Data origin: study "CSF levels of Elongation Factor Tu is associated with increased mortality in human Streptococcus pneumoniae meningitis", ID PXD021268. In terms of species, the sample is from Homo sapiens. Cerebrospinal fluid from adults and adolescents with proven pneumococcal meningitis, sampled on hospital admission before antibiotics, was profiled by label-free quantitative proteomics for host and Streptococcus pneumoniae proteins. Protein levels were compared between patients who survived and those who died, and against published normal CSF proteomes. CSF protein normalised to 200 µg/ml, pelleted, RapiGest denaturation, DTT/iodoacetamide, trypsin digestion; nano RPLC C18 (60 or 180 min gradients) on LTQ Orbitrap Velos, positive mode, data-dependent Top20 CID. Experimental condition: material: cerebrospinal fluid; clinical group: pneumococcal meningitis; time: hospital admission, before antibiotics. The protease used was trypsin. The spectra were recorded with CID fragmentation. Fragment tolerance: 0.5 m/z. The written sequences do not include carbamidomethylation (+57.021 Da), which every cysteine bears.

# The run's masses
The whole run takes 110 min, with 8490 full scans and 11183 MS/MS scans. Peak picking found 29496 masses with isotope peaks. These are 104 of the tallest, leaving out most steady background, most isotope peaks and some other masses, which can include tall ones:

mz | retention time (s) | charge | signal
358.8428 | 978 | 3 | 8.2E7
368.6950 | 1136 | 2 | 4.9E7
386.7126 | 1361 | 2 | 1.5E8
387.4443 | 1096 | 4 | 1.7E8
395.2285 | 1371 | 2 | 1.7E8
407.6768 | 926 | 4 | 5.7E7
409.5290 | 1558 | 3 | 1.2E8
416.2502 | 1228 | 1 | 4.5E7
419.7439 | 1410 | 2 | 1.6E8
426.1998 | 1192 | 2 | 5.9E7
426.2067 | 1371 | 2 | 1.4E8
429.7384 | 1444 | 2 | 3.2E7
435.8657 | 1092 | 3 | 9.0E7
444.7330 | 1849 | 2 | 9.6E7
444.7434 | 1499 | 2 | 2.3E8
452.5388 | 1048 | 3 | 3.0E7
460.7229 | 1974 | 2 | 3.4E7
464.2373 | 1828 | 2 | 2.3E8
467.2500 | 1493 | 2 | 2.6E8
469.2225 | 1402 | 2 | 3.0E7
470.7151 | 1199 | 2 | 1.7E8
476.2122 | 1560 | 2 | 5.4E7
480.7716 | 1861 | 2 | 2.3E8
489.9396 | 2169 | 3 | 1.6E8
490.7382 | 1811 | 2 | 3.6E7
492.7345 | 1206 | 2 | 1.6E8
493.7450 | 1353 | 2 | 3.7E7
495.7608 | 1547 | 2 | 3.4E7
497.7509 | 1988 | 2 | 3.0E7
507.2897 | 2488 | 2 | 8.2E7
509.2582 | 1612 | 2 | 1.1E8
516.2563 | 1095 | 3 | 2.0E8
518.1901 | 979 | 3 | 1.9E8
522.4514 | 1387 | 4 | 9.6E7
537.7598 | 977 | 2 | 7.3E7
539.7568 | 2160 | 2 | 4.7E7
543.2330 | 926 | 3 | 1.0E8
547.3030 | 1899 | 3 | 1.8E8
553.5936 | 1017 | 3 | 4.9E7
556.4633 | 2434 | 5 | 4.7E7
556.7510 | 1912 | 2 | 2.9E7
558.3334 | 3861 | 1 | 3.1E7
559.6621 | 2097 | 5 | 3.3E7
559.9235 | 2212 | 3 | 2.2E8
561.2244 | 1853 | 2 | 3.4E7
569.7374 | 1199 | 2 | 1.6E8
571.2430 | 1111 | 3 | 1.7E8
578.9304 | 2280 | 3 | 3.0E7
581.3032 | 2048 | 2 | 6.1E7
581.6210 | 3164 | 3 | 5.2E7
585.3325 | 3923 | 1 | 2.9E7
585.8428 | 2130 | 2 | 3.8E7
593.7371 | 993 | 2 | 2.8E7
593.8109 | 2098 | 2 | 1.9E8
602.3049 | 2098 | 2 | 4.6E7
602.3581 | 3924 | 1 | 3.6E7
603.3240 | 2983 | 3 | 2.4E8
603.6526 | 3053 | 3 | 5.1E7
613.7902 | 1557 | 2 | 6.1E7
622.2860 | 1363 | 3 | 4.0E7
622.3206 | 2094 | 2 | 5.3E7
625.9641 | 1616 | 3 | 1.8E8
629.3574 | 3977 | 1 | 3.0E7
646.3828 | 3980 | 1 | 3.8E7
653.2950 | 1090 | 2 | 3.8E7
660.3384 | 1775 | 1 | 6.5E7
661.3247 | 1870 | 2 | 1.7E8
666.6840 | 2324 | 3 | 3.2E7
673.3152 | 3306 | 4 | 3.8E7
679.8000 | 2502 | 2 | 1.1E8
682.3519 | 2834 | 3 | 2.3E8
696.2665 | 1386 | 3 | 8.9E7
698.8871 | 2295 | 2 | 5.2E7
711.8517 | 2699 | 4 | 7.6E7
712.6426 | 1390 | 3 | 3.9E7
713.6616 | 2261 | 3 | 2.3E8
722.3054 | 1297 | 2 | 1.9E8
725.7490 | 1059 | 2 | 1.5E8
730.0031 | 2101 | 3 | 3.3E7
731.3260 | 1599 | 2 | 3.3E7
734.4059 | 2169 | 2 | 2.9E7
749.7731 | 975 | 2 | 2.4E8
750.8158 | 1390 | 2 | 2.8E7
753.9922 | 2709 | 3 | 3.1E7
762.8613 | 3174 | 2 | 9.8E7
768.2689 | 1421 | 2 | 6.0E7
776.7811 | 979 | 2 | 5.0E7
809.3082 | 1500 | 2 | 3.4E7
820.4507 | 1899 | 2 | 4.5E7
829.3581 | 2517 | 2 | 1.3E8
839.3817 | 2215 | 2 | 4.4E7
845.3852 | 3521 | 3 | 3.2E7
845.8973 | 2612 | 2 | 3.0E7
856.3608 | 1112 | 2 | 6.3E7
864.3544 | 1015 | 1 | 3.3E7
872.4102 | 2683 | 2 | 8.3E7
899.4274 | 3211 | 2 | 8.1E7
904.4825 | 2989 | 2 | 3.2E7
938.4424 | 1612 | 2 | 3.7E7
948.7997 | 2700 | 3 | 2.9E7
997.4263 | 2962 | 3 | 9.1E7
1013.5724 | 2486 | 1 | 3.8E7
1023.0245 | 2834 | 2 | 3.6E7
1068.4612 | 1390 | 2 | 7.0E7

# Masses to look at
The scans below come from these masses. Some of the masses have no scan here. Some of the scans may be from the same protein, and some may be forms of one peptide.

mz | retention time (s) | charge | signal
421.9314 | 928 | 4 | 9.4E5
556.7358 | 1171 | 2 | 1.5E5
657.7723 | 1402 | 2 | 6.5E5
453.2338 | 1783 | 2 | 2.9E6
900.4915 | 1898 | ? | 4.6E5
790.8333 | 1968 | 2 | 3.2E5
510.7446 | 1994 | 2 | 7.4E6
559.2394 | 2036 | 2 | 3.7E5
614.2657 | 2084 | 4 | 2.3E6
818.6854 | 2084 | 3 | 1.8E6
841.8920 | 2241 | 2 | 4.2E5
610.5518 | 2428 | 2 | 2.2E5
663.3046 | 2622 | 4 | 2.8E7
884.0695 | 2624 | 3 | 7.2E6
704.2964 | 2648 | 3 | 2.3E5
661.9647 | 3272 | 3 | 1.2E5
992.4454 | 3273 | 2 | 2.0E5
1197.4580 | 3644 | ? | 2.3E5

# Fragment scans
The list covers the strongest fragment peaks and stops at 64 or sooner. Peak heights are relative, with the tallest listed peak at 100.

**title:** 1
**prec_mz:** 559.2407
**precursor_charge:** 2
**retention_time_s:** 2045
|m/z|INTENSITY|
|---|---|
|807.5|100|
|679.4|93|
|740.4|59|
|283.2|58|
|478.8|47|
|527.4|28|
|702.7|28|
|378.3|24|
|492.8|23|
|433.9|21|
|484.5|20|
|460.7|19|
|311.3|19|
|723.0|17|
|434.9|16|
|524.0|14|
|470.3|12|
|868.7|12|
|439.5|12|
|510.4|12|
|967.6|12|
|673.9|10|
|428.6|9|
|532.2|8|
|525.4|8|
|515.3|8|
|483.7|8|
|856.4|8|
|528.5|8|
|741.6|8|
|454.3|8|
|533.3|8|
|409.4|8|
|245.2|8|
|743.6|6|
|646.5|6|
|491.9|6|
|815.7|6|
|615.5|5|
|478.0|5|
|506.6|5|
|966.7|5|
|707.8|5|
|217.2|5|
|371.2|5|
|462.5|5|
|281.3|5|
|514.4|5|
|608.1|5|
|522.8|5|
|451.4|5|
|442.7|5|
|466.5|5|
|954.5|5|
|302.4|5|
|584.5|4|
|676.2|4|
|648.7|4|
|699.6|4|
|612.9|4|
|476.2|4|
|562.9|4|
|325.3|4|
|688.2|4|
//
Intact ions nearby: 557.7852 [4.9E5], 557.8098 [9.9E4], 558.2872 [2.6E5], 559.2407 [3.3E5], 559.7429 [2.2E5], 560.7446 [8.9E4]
Peak labels: 281.3 [y(2)], 378.3 [y(3)], 525.4 [y(4)], 679.4 [y(6)], 807.5 [y(7)], 954.5 [y(8)], 478.0 [y(8)(2+)], 311.3 [b(2)], 439.5 [b(3)], 740.4 [b(6)], 967.6 [b(8)-NH3], 283.2 [a(2)]
Possible sequences:
1. YFKPGM(ox)PFD, probability 0.95

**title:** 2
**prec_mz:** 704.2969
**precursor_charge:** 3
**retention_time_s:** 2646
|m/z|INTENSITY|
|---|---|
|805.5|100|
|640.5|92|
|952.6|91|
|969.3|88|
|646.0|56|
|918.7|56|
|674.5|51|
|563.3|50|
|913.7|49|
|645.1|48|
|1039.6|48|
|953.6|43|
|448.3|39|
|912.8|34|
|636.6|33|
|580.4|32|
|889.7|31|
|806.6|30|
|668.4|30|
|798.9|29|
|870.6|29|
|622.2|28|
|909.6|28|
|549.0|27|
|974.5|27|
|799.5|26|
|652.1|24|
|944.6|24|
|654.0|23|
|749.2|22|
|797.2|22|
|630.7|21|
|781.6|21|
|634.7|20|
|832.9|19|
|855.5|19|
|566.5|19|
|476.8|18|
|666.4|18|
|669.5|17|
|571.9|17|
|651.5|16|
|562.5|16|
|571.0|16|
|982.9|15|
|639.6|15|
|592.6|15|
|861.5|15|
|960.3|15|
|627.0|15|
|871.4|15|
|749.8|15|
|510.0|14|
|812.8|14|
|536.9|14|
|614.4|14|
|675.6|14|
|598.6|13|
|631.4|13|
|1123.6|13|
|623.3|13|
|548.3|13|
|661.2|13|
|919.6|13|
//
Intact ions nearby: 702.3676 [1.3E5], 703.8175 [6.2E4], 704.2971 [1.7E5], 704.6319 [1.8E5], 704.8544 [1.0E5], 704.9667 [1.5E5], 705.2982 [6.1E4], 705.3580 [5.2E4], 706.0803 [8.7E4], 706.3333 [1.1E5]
Peak labels: 448.3 [y(4)], 563.3 [y(5)], 805.5 [y(7)], 952.6 [y(8)], 1039.6 [y(9)], 797.2 [y(13)(2+)], 861.5 [y(14)(2+)], 918.7 [y(15)(2+)], 969.3 [y(16)(2+)], 536.9 [b(9)(2+)], 580.4 [b(10)(2+)], 654.0 [b(11)(2+)], 645.1 [b(11)-H2O(2+)], 909.6 [b(8) or y(15)-H2O(2+)], 806.6 [y(7) isotope], 953.6 [y(8) isotope]
Possible sequences:
1. SSTNEKDM(ox)YSFLEDMGLK, probability 0.99

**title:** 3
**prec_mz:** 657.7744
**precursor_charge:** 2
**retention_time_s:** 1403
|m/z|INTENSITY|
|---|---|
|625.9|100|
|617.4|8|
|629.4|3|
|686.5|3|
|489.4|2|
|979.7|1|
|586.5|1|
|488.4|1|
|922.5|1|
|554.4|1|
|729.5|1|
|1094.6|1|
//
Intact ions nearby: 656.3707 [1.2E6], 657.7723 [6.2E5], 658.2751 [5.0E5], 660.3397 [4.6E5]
Peak labels: 489.4 [y(4)], 729.5 [b(5)]
Possible sequences:
1. RDYFM(ox)PCPGR, probability 0.60

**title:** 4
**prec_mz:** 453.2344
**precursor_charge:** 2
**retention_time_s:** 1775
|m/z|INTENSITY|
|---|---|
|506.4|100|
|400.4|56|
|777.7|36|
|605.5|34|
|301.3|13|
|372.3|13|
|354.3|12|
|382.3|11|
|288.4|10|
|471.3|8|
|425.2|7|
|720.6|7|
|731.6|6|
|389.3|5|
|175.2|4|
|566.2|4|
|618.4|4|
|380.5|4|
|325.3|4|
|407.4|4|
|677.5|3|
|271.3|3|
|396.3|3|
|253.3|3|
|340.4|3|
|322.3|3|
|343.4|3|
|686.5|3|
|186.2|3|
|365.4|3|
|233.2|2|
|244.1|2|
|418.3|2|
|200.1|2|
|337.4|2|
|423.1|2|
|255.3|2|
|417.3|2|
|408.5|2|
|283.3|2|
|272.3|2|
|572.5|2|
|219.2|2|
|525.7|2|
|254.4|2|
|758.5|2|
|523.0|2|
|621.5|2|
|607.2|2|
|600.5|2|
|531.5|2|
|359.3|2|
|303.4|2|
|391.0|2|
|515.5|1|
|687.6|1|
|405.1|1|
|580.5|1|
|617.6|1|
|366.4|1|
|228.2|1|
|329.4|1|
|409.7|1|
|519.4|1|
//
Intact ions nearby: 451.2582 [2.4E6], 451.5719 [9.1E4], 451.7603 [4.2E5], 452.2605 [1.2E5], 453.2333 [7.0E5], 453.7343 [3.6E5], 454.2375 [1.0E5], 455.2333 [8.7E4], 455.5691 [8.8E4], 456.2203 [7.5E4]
Peak labels: 175.2 [y(1)], 288.4 [y(2)], 506.4 [y(4)], 605.5 [y(5)], 720.6 [y(6)], 777.7 [y(7)], 389.3 [y(7)(2+)], 186.2 [b(3)], 301.3 [b(4)], 400.4 [b(5)], 471.3 [b(6)], 618.4 [b(7)], 731.6 [b(8)], 271.3 [y(2)-NH3], 418.3 [y(3)-NH3], 382.3 [b(5)-H2O], 372.3 [a(5)]
Possible sequences:
1. GAGDVAFIR, probability 0.99

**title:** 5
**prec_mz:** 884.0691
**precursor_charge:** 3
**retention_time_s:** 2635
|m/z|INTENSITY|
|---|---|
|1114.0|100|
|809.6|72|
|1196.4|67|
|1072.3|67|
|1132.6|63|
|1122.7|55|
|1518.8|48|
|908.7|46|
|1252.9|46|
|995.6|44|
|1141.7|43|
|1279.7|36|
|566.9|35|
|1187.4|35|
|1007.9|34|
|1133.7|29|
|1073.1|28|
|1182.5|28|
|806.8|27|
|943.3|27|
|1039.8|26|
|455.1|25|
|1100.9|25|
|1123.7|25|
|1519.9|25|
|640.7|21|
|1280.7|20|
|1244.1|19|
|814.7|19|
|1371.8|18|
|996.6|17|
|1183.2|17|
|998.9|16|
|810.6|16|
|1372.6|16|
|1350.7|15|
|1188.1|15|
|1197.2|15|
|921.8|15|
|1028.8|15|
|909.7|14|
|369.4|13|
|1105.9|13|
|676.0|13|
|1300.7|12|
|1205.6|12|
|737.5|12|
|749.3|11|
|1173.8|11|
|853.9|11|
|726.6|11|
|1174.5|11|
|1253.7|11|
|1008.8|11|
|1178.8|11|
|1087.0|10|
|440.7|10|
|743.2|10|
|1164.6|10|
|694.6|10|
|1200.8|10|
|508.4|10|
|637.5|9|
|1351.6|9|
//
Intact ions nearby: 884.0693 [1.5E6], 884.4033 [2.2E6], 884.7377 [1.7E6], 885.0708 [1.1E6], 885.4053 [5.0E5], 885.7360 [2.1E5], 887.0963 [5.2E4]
Peak labels: 508.4 [y(4)], 637.5 [y(5)], 995.6 [y(8)], 1132.6 [y(9)], 566.9 [y(9)(2+)], 1279.7 [y(10)], 640.7 [y(10)(2+)], 1350.7 [y(11)], 676.0 [y(11)(2+)], 726.6 [y(12)(2+)], 806.8 [y(13)(2+)], 921.8 [y(15)(2+)], 1028.8 [y(17)(2+)], 1141.7 [y(19)(2+)], 369.4 [b(3)], 694.6 [b(6)], 809.6 [b(7)], 908.7 [b(8)], 455.1 [b(8)(2+)], 1039.8 [b(9)], 1300.7 [b(11)], 1371.8 [b(12)], 1518.8 [b(13)], 943.3 [b(16)(2+)], 1007.9 [b(17)(2+)], 1072.3 [b(18)(2+)], 1122.7 [b(19)(2+)], 1196.4 [b(20)(2+)], 1252.9 [b(21)(2+)], 810.6 [b(7) isotope], 909.7 [b(8) isotope], 996.6 [y(8) isotope], 1133.7 [y(9) isotope], 1280.7 [y(10) isotope], 1351.6 [y(11) isotope], 1372.6 [b(12) isotope], 1519.9 [b(13) isotope]
Possible sequences:
1. LVRPEVDVMCTAFHDNEETFLK, probability 0.99

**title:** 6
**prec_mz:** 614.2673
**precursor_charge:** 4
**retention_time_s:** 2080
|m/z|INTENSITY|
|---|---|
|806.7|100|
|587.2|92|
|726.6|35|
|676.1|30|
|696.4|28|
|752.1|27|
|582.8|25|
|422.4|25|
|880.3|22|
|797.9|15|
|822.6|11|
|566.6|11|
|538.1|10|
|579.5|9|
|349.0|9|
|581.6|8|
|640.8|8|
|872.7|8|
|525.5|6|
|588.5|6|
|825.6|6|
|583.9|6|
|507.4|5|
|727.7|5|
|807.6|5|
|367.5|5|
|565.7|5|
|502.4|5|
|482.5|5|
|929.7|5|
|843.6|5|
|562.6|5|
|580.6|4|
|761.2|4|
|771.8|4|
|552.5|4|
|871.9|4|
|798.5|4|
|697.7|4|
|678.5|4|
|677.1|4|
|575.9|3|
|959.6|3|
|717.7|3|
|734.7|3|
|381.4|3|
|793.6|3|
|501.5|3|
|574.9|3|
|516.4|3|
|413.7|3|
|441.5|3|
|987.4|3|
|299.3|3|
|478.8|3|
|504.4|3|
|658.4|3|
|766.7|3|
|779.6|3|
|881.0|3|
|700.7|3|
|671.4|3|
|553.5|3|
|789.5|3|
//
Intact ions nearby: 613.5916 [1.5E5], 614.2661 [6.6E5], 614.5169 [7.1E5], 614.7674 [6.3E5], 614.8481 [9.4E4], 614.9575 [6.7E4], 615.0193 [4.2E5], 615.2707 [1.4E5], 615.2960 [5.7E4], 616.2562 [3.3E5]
Compared with scan 5, the neutral mass is about 196.15 Da lighter. The peaks in common include that scan's y(11)(2+), y(12)(2+) and y(13)(2+).
Peak labels: 676.1 [y(11)(2+)], 726.6 [y(12)(2+)], 806.7 [y(13)(2+)], 538.1 [y(13)(3+)], 587.2 [y(14)(3+)], 696.4 [b(6)], 349.0 [b(6)(2+)], 422.4 [b(7)(2+)], 880.3 [y(7) or y(14)(2+)]
Possible sequences:
1. RPEVDVM(ox)CTAFHDNEETFLK, probability 0.99

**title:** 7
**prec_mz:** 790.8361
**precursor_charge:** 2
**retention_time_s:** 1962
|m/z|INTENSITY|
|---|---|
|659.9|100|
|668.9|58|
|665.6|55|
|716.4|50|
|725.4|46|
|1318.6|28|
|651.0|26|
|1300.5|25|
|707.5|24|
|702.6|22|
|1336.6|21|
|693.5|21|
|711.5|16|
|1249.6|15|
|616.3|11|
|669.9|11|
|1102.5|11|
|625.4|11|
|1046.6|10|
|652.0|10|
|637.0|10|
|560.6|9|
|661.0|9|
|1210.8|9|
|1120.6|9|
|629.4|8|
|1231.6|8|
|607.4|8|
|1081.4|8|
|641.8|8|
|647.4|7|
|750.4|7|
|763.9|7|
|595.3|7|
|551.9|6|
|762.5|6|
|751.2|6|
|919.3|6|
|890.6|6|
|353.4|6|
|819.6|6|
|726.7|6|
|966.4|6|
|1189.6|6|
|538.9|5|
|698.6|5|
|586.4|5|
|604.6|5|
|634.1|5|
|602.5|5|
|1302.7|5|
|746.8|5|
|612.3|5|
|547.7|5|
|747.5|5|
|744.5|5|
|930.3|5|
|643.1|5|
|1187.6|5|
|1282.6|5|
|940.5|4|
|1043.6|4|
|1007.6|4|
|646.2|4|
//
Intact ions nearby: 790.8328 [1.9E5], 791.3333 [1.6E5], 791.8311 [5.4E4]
Peak labels: 819.6 [y(7)], 1081.4 [y(9)], 1210.8 [y(10)], 647.4 [b(5)], 762.5 [b(6)], 890.6 [b(7)], 1120.6 [b(9)], 1249.6 [b(10)], 625.4 [b(10)(2+)], 1336.6 [b(11)], 668.9 [b(11)(2+)], 725.4 [b(12)(2+)], 353.4 [b(3)-H2O], 629.4 [b(5)-H2O], 1102.5 [b(9)-H2O], 1231.6 [b(10)-H2O], 1318.6 [b(11)-H2O], 659.9 [b(11)-H2O(2+)], 716.4 [b(12)-H2O(2+)]
Possible sequences:
1. ELQEM(ox)DKDDESLI, probability 0.99

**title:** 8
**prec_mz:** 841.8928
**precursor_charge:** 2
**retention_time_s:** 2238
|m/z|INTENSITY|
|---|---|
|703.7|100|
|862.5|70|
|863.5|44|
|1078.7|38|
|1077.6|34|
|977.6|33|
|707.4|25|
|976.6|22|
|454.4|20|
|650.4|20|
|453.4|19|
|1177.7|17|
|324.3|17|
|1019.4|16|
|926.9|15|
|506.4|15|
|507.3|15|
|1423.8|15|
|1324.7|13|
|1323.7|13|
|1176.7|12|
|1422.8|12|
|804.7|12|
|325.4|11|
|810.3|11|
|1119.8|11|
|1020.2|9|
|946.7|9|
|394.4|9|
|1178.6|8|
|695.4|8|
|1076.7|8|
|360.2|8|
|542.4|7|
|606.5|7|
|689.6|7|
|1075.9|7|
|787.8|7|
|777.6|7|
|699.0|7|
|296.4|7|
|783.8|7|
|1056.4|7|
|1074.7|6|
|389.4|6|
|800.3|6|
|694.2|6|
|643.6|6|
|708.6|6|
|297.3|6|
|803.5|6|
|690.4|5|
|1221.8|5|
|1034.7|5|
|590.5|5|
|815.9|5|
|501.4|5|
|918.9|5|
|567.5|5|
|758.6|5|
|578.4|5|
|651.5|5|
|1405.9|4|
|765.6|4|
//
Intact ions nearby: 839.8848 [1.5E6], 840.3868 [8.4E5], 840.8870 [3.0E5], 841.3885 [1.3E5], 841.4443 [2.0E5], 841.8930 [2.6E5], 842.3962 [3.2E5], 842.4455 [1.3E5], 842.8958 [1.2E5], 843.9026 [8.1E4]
Peak labels: 506.4 [y(4)], 650.4 [y(6)], 765.6 [y(7)], 862.5 [y(8)], 976.6 [y(9)], 1077.6 [y(10)], 1176.7 [y(11)], 1323.7 [y(12)], 1422.8 [y(13)], 360.2 [b(3)], 606.5 [b(5)], 707.4 [b(6)], 1177.7 [b(11)], 1405.9 [y(13)-NH3], 689.6 [b(6)-H2O], 803.5 [b(7)-H2O], 578.4 [a(5)], 651.5 [y(6) isotope], 708.6 [b(6) isotope], 863.5 [y(8) isotope], 1178.6 [b(11) isotope], 1324.7 [y(12) isotope]
Possible sequences:
1. LM(ox)VFVTNPDGSPAYR, probability 0.99

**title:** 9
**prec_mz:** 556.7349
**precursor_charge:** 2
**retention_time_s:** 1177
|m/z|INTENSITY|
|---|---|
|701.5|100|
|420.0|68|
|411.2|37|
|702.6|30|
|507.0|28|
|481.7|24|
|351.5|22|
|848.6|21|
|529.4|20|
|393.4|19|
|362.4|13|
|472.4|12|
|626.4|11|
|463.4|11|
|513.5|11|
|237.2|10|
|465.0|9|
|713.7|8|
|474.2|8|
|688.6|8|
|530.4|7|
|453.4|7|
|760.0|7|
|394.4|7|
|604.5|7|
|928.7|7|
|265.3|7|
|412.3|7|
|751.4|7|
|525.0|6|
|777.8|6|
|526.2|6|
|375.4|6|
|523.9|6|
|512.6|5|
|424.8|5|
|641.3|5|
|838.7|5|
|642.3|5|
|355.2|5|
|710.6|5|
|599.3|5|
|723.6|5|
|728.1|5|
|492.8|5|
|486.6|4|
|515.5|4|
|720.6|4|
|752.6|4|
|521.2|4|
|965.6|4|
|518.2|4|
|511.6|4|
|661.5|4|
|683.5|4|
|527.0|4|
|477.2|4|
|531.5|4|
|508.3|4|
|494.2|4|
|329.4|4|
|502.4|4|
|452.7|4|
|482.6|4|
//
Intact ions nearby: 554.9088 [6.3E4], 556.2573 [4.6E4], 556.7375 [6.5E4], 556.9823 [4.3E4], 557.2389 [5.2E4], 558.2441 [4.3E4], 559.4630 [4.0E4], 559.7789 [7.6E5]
Peak labels: 375.4 [y(3)], 472.4 [y(4)], 688.6 [y(6)], 848.6 [y(7)], 265.3 [b(2)], 641.3 [b(5)], 494.2 [b(4)-H2O], 237.2 [a(2)]
Possible sequences:
1. TYCSEPEKV, probability 0.35

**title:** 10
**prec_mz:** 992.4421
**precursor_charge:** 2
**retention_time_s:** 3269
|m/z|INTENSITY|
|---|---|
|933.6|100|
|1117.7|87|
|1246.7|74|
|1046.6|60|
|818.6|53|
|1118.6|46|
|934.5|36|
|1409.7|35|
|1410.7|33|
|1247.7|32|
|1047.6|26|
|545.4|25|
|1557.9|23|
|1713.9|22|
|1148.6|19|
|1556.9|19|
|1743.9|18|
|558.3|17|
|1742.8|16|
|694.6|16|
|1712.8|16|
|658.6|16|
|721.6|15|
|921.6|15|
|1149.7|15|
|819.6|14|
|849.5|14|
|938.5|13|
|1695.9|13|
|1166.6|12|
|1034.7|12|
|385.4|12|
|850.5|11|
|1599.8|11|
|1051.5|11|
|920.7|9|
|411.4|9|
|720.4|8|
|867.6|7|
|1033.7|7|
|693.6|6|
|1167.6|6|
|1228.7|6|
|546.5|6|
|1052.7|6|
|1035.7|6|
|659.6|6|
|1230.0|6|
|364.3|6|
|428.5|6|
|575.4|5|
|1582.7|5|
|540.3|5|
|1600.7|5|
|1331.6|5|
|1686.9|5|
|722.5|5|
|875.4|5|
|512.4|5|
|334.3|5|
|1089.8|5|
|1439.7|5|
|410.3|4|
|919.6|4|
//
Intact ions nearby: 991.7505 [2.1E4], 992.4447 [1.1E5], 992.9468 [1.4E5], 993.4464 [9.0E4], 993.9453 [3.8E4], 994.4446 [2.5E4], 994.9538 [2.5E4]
Peak labels: 385.4 [y(3)], 545.4 [y(4)], 658.6 [y(5)], 818.6 [y(6)], 933.6 [y(7)], 1046.6 [y(8)], 1117.7 [y(9)], 1246.7 [y(10)], 1409.7 [y(11)], 1556.9 [y(12)], 1742.8 [y(14)], 428.5 [b(4)], 575.4 [b(5)], 867.6 [b(7)], 938.5 [b(8)], 1051.5 [b(9)], 1166.6 [b(10)], 1439.7 [b(12)], 1599.8 [b(13)], 1712.8 [b(14)], 1228.7 [y(10)-H2O], 919.6 [y(15)-H2O(2+)], 410.3 [b(4)-H2O], 411.4 [b(4)-NH3], 558.3 [b(5)-NH3], 720.4 [b(6)-H2O], 721.6 [b(6)-NH3], 849.5 [b(7)-H2O], 920.7 [b(8)-H2O], 921.6 [b(8)-NH3], 1033.7 [b(9)-H2O], 1034.7 [b(9)-NH3], 1148.6 [b(10)-H2O], 1582.7 [b(13)-NH3], 1695.9 [b(14)-NH3], 546.5 [y(4) isotope], 659.6 [y(5) isotope], 722.5 [b(6)-NH3 isotope], 819.6 [y(6) isotope], 934.5 [y(7) isotope], 1035.7 [b(9)-NH3 isotope], 1047.6 [y(8) isotope], 1052.7 [b(9) isotope], 1118.6 [y(9) isotope], 1167.6 [b(10) isotope], 1247.7 [y(10) isotope], 1410.7 [y(11) isotope], 1600.7 [b(13) isotope], 1743.9 [y(14) isotope]
Possible sequences:
1. QLGEFYEALDCLCIPR, probability 0.99

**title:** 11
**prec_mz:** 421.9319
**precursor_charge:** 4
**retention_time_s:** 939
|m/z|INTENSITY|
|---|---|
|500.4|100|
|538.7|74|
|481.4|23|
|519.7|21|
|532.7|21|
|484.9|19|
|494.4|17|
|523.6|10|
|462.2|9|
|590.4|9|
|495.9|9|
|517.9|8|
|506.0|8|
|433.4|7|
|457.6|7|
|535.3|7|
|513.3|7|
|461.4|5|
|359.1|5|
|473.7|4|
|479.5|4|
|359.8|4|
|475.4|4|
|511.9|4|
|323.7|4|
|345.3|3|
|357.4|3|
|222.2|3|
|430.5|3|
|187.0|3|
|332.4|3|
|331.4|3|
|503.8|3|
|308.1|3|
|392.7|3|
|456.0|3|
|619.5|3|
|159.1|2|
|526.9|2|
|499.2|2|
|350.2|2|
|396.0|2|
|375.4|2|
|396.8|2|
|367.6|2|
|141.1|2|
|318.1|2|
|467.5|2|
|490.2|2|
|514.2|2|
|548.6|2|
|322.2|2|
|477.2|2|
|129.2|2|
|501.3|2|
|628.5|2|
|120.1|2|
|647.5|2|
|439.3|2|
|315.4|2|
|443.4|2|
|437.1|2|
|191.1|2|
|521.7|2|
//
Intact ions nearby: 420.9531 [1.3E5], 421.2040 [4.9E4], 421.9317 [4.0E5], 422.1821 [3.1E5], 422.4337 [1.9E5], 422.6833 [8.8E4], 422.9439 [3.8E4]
Peak labels: none
Possible sequences: no reliable match

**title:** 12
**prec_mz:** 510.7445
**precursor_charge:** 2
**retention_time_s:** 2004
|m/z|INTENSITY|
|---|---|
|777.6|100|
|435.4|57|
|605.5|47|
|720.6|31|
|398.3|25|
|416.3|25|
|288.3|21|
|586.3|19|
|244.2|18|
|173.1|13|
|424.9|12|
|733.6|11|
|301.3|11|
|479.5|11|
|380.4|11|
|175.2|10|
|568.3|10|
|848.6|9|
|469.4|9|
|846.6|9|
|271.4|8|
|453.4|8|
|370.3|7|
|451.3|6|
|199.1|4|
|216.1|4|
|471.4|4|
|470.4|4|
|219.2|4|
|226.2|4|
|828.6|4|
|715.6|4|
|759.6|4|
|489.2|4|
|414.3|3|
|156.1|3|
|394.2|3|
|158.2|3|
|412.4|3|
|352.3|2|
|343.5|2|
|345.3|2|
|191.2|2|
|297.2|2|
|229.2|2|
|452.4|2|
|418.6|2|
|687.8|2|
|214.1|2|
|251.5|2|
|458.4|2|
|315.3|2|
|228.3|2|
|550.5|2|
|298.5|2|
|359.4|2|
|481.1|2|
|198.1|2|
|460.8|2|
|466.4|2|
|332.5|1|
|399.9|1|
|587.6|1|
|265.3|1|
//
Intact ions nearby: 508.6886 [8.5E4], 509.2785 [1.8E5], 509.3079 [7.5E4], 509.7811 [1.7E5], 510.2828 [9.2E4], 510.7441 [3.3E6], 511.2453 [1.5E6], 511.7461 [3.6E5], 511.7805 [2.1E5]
Against scan 4, the neutral mass is about 115.02 Da heavier. The peaks in common include scan 4's y(1), y(2), y(5), y(6) and y(7). Moved by the same mass: scan 4's b(3) to 301.3 (b(4) here), b(4) to 416.3 (b(5) here), b(6) to 586.3 (b(7) here), b(7) to 733.6 (b(8) here), b(8) to 846.6 (b(9) here).
Peak labels: 175.2 [y(1)], 288.3 [y(2)], 435.4 [y(3)], 605.5 [y(5)], 720.6 [y(6)], 777.6 [y(7)], 848.6 [y(8)], 424.9 [y(8)(2+)], 453.4 [y(9)(2+)], 173.1 [b(2)], 244.2 [b(3)], 301.3 [b(4)], 416.3 [b(5)], 586.3 [b(7)], 733.6 [b(8)], 846.6 [b(9)], 158.2 [y(1)-NH3], 271.4 [y(2)-NH3], 759.6 [y(7)-H2O], 380.4 [y(7)-H2O(2+)], 226.2 [b(3)-H2O], 398.3 [b(5)-H2O], 715.6 [b(8)-H2O], 828.6 [b(9)-H2O]
Possible sequences:
1. DGAGDVAFIR, probability 0.99

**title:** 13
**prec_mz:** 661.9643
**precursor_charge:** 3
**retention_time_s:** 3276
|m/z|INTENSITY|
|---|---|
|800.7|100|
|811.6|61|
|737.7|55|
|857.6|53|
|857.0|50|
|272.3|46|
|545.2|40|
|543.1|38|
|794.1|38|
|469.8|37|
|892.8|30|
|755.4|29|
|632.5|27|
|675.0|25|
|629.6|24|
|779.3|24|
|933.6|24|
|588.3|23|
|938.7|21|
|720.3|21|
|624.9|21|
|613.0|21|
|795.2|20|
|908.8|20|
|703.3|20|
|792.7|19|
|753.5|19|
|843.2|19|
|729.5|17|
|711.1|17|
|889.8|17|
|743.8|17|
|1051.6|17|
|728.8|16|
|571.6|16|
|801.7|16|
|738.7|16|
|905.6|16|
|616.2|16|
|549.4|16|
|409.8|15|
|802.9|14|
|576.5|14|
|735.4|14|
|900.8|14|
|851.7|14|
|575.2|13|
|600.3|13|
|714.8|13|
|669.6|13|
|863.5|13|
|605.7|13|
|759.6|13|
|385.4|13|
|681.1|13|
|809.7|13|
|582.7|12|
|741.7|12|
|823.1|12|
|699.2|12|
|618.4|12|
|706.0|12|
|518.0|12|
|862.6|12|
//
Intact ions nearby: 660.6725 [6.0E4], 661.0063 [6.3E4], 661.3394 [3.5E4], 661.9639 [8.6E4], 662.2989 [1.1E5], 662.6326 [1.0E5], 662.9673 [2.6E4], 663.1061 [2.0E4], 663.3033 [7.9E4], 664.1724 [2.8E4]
Same neutral mass as scan 10, in a different charge state and at about the same time. Shared peaks include scan 10's b(8), b(9), y(3), y(4) and y(7).
Peak labels: 272.3 [y(2)], 385.4 [y(3)], 545.2 [y(4)], 933.6 [y(7)], 779.3 [y(12)(2+)], 938.7 [b(8)], 469.8 [b(8)(2+)], 1051.6 [b(9)], 800.7 [b(13)(2+)], 857.0 [b(14)(2+)], 905.6 [b(15)(2+)]
Possible sequences:
1. QLGEFYEALDCLCIPR, probability 0.99

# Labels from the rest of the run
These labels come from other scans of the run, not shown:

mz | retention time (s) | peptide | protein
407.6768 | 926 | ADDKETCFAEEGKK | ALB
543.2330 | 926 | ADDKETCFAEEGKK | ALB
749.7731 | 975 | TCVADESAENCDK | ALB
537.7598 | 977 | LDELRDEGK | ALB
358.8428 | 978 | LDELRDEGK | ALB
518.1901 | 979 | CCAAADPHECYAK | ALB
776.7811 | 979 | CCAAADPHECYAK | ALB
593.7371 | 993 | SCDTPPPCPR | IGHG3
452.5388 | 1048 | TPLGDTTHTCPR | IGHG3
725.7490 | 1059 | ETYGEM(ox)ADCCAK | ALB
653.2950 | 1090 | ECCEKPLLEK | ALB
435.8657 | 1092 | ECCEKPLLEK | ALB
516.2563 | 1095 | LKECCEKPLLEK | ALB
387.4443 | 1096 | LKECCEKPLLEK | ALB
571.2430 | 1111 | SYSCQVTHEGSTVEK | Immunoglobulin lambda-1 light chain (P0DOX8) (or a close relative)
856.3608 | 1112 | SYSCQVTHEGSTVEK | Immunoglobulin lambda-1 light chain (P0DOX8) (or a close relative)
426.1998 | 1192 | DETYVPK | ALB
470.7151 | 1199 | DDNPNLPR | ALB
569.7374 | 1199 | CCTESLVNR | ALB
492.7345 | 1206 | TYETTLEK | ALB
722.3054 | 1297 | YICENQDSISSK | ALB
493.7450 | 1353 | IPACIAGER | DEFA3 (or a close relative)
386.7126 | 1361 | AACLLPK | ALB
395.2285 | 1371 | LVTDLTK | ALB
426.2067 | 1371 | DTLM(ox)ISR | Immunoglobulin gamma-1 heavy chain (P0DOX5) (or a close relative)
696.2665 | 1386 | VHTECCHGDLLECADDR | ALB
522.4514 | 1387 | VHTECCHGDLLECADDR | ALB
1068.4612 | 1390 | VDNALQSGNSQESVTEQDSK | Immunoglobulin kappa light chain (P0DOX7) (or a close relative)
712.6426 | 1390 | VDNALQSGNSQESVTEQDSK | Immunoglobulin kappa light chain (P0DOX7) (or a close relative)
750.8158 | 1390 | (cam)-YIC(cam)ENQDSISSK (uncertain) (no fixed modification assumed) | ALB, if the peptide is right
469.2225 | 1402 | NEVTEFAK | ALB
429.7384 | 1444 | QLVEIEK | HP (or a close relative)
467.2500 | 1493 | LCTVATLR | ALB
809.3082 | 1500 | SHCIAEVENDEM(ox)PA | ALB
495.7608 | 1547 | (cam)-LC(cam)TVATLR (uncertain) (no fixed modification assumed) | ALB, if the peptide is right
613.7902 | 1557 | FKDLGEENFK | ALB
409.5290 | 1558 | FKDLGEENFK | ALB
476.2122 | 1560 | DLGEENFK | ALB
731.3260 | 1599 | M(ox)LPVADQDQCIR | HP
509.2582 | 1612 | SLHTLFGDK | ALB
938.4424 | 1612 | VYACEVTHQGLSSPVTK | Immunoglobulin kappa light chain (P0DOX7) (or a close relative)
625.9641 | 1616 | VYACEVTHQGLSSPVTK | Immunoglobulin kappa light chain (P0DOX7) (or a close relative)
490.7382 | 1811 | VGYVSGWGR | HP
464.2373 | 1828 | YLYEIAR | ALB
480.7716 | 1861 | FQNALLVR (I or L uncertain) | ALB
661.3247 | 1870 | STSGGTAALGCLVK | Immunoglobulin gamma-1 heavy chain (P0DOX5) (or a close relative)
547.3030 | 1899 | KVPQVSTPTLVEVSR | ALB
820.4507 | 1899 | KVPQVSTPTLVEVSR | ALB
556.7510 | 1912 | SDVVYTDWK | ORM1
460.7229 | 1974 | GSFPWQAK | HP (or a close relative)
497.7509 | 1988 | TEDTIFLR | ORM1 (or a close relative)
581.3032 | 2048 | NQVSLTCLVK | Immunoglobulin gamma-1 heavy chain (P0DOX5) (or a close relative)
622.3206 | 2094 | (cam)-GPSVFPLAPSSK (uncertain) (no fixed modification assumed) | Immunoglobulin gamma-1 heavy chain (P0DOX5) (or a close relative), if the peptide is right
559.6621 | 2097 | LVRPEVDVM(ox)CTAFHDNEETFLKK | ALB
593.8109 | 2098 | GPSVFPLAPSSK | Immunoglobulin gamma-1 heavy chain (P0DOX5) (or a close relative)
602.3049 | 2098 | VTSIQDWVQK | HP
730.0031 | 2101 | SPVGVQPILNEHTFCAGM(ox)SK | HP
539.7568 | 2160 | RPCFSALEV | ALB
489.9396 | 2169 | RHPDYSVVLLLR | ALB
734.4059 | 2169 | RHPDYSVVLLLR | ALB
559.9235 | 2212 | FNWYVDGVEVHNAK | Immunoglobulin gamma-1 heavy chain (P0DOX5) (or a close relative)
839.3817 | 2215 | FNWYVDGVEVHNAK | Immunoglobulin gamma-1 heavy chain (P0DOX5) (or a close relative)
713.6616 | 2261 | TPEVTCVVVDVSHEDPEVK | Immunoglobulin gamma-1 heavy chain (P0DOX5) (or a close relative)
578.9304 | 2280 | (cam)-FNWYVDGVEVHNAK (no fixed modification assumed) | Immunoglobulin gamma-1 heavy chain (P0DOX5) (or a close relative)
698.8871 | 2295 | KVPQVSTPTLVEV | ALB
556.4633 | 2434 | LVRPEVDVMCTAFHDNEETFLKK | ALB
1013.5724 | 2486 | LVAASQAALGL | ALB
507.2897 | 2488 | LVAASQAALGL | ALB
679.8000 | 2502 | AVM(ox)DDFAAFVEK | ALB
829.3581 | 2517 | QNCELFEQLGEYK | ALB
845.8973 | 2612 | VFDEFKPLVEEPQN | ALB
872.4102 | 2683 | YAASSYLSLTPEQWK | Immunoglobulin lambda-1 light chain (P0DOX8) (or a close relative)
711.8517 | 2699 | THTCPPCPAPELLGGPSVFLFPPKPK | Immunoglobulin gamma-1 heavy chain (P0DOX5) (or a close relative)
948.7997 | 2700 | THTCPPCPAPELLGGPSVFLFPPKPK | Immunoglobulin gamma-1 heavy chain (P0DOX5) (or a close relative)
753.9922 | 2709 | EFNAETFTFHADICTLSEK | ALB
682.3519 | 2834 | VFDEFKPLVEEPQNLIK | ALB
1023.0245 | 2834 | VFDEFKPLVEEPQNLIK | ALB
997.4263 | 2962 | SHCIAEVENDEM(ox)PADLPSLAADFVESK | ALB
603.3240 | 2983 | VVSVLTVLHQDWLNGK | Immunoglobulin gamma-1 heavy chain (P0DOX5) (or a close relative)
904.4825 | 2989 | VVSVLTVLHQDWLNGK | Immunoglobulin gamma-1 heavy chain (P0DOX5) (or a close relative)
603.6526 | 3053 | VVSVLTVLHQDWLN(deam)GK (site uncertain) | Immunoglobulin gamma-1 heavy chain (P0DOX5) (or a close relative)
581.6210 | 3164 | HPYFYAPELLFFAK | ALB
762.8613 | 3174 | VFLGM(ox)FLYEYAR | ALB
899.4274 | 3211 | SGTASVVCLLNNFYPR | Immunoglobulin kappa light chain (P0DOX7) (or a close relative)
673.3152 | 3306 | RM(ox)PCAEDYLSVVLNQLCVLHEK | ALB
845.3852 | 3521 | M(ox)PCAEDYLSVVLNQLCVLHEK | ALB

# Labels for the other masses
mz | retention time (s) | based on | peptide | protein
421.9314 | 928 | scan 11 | unknown | -
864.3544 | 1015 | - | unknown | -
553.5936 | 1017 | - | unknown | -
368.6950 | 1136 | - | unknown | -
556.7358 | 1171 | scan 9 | TYCSEPEKV (only a guess) | CP, if the peptide is right
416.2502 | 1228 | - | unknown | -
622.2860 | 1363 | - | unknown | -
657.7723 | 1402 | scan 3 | RDYFM(ox)PCPGR (uncertain) | HPX, if the peptide is right
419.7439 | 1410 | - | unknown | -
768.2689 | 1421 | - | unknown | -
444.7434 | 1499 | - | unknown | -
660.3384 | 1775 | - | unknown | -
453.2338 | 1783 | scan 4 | GAGDVAFIR | LTF
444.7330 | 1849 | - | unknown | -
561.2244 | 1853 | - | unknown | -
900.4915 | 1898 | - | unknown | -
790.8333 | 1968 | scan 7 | ELQEM(ox)DKDDESLI | ARHGDIB
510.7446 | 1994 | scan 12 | DGAGDVAFIR | LTF
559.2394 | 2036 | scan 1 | YFKPGM(ox)PFD | C3
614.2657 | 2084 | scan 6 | RPEVDVM(ox)CTAFHDNEETFLK | ALB
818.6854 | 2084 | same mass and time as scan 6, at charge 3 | RPEVDVM(ox)CTAFHDNEETFLK | ALB
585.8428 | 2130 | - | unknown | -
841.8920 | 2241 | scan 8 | LM(ox)VFVTNPDGSPAYR | C3
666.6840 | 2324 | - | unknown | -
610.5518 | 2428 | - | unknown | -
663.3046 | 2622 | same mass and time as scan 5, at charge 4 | LVRPEVDVMCTAFHDNEETFLK | ALB
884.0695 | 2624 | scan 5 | LVRPEVDVMCTAFHDNEETFLK | ALB
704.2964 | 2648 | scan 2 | SSTNEKDM(ox)YSFLEDMGLK | A2M
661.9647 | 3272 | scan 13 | QLGEFYEALDCLCIPR | ORM2
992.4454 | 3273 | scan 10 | QLGEFYEALDCLCIPR | ORM2
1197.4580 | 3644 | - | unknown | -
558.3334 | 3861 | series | probably an ethoxylated polymer, one of a series 44.026 Da apart in neutral mass | -
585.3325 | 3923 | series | probably an ethoxylated polymer, one of a series 44.026 Da apart in neutral mass | -
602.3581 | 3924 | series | probably an ethoxylated polymer, one of a series 44.026 Da apart in neutral mass | -
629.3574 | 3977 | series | probably an ethoxylated polymer, one of a series 44.026 Da apart in neutral mass | -
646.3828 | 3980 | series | probably an ethoxylated polymer, one of a series 44.026 Da apart in neutral mass | -

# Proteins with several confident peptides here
- Scans 1 and 8: 2 peptides of Complement C3 (C3, P01024). These scans cover residues 363-386 of its 1663 residues.
- Scans 4 and 12: 2 peptides of Lactotransferrin (LTF, P02788). These scans cover residues 220-229 of its 710 residues.
- Scans 5 and 6: 2 peptides of Albumin (ALB, P02768). These scans cover residues 139-160 of its 609 residues.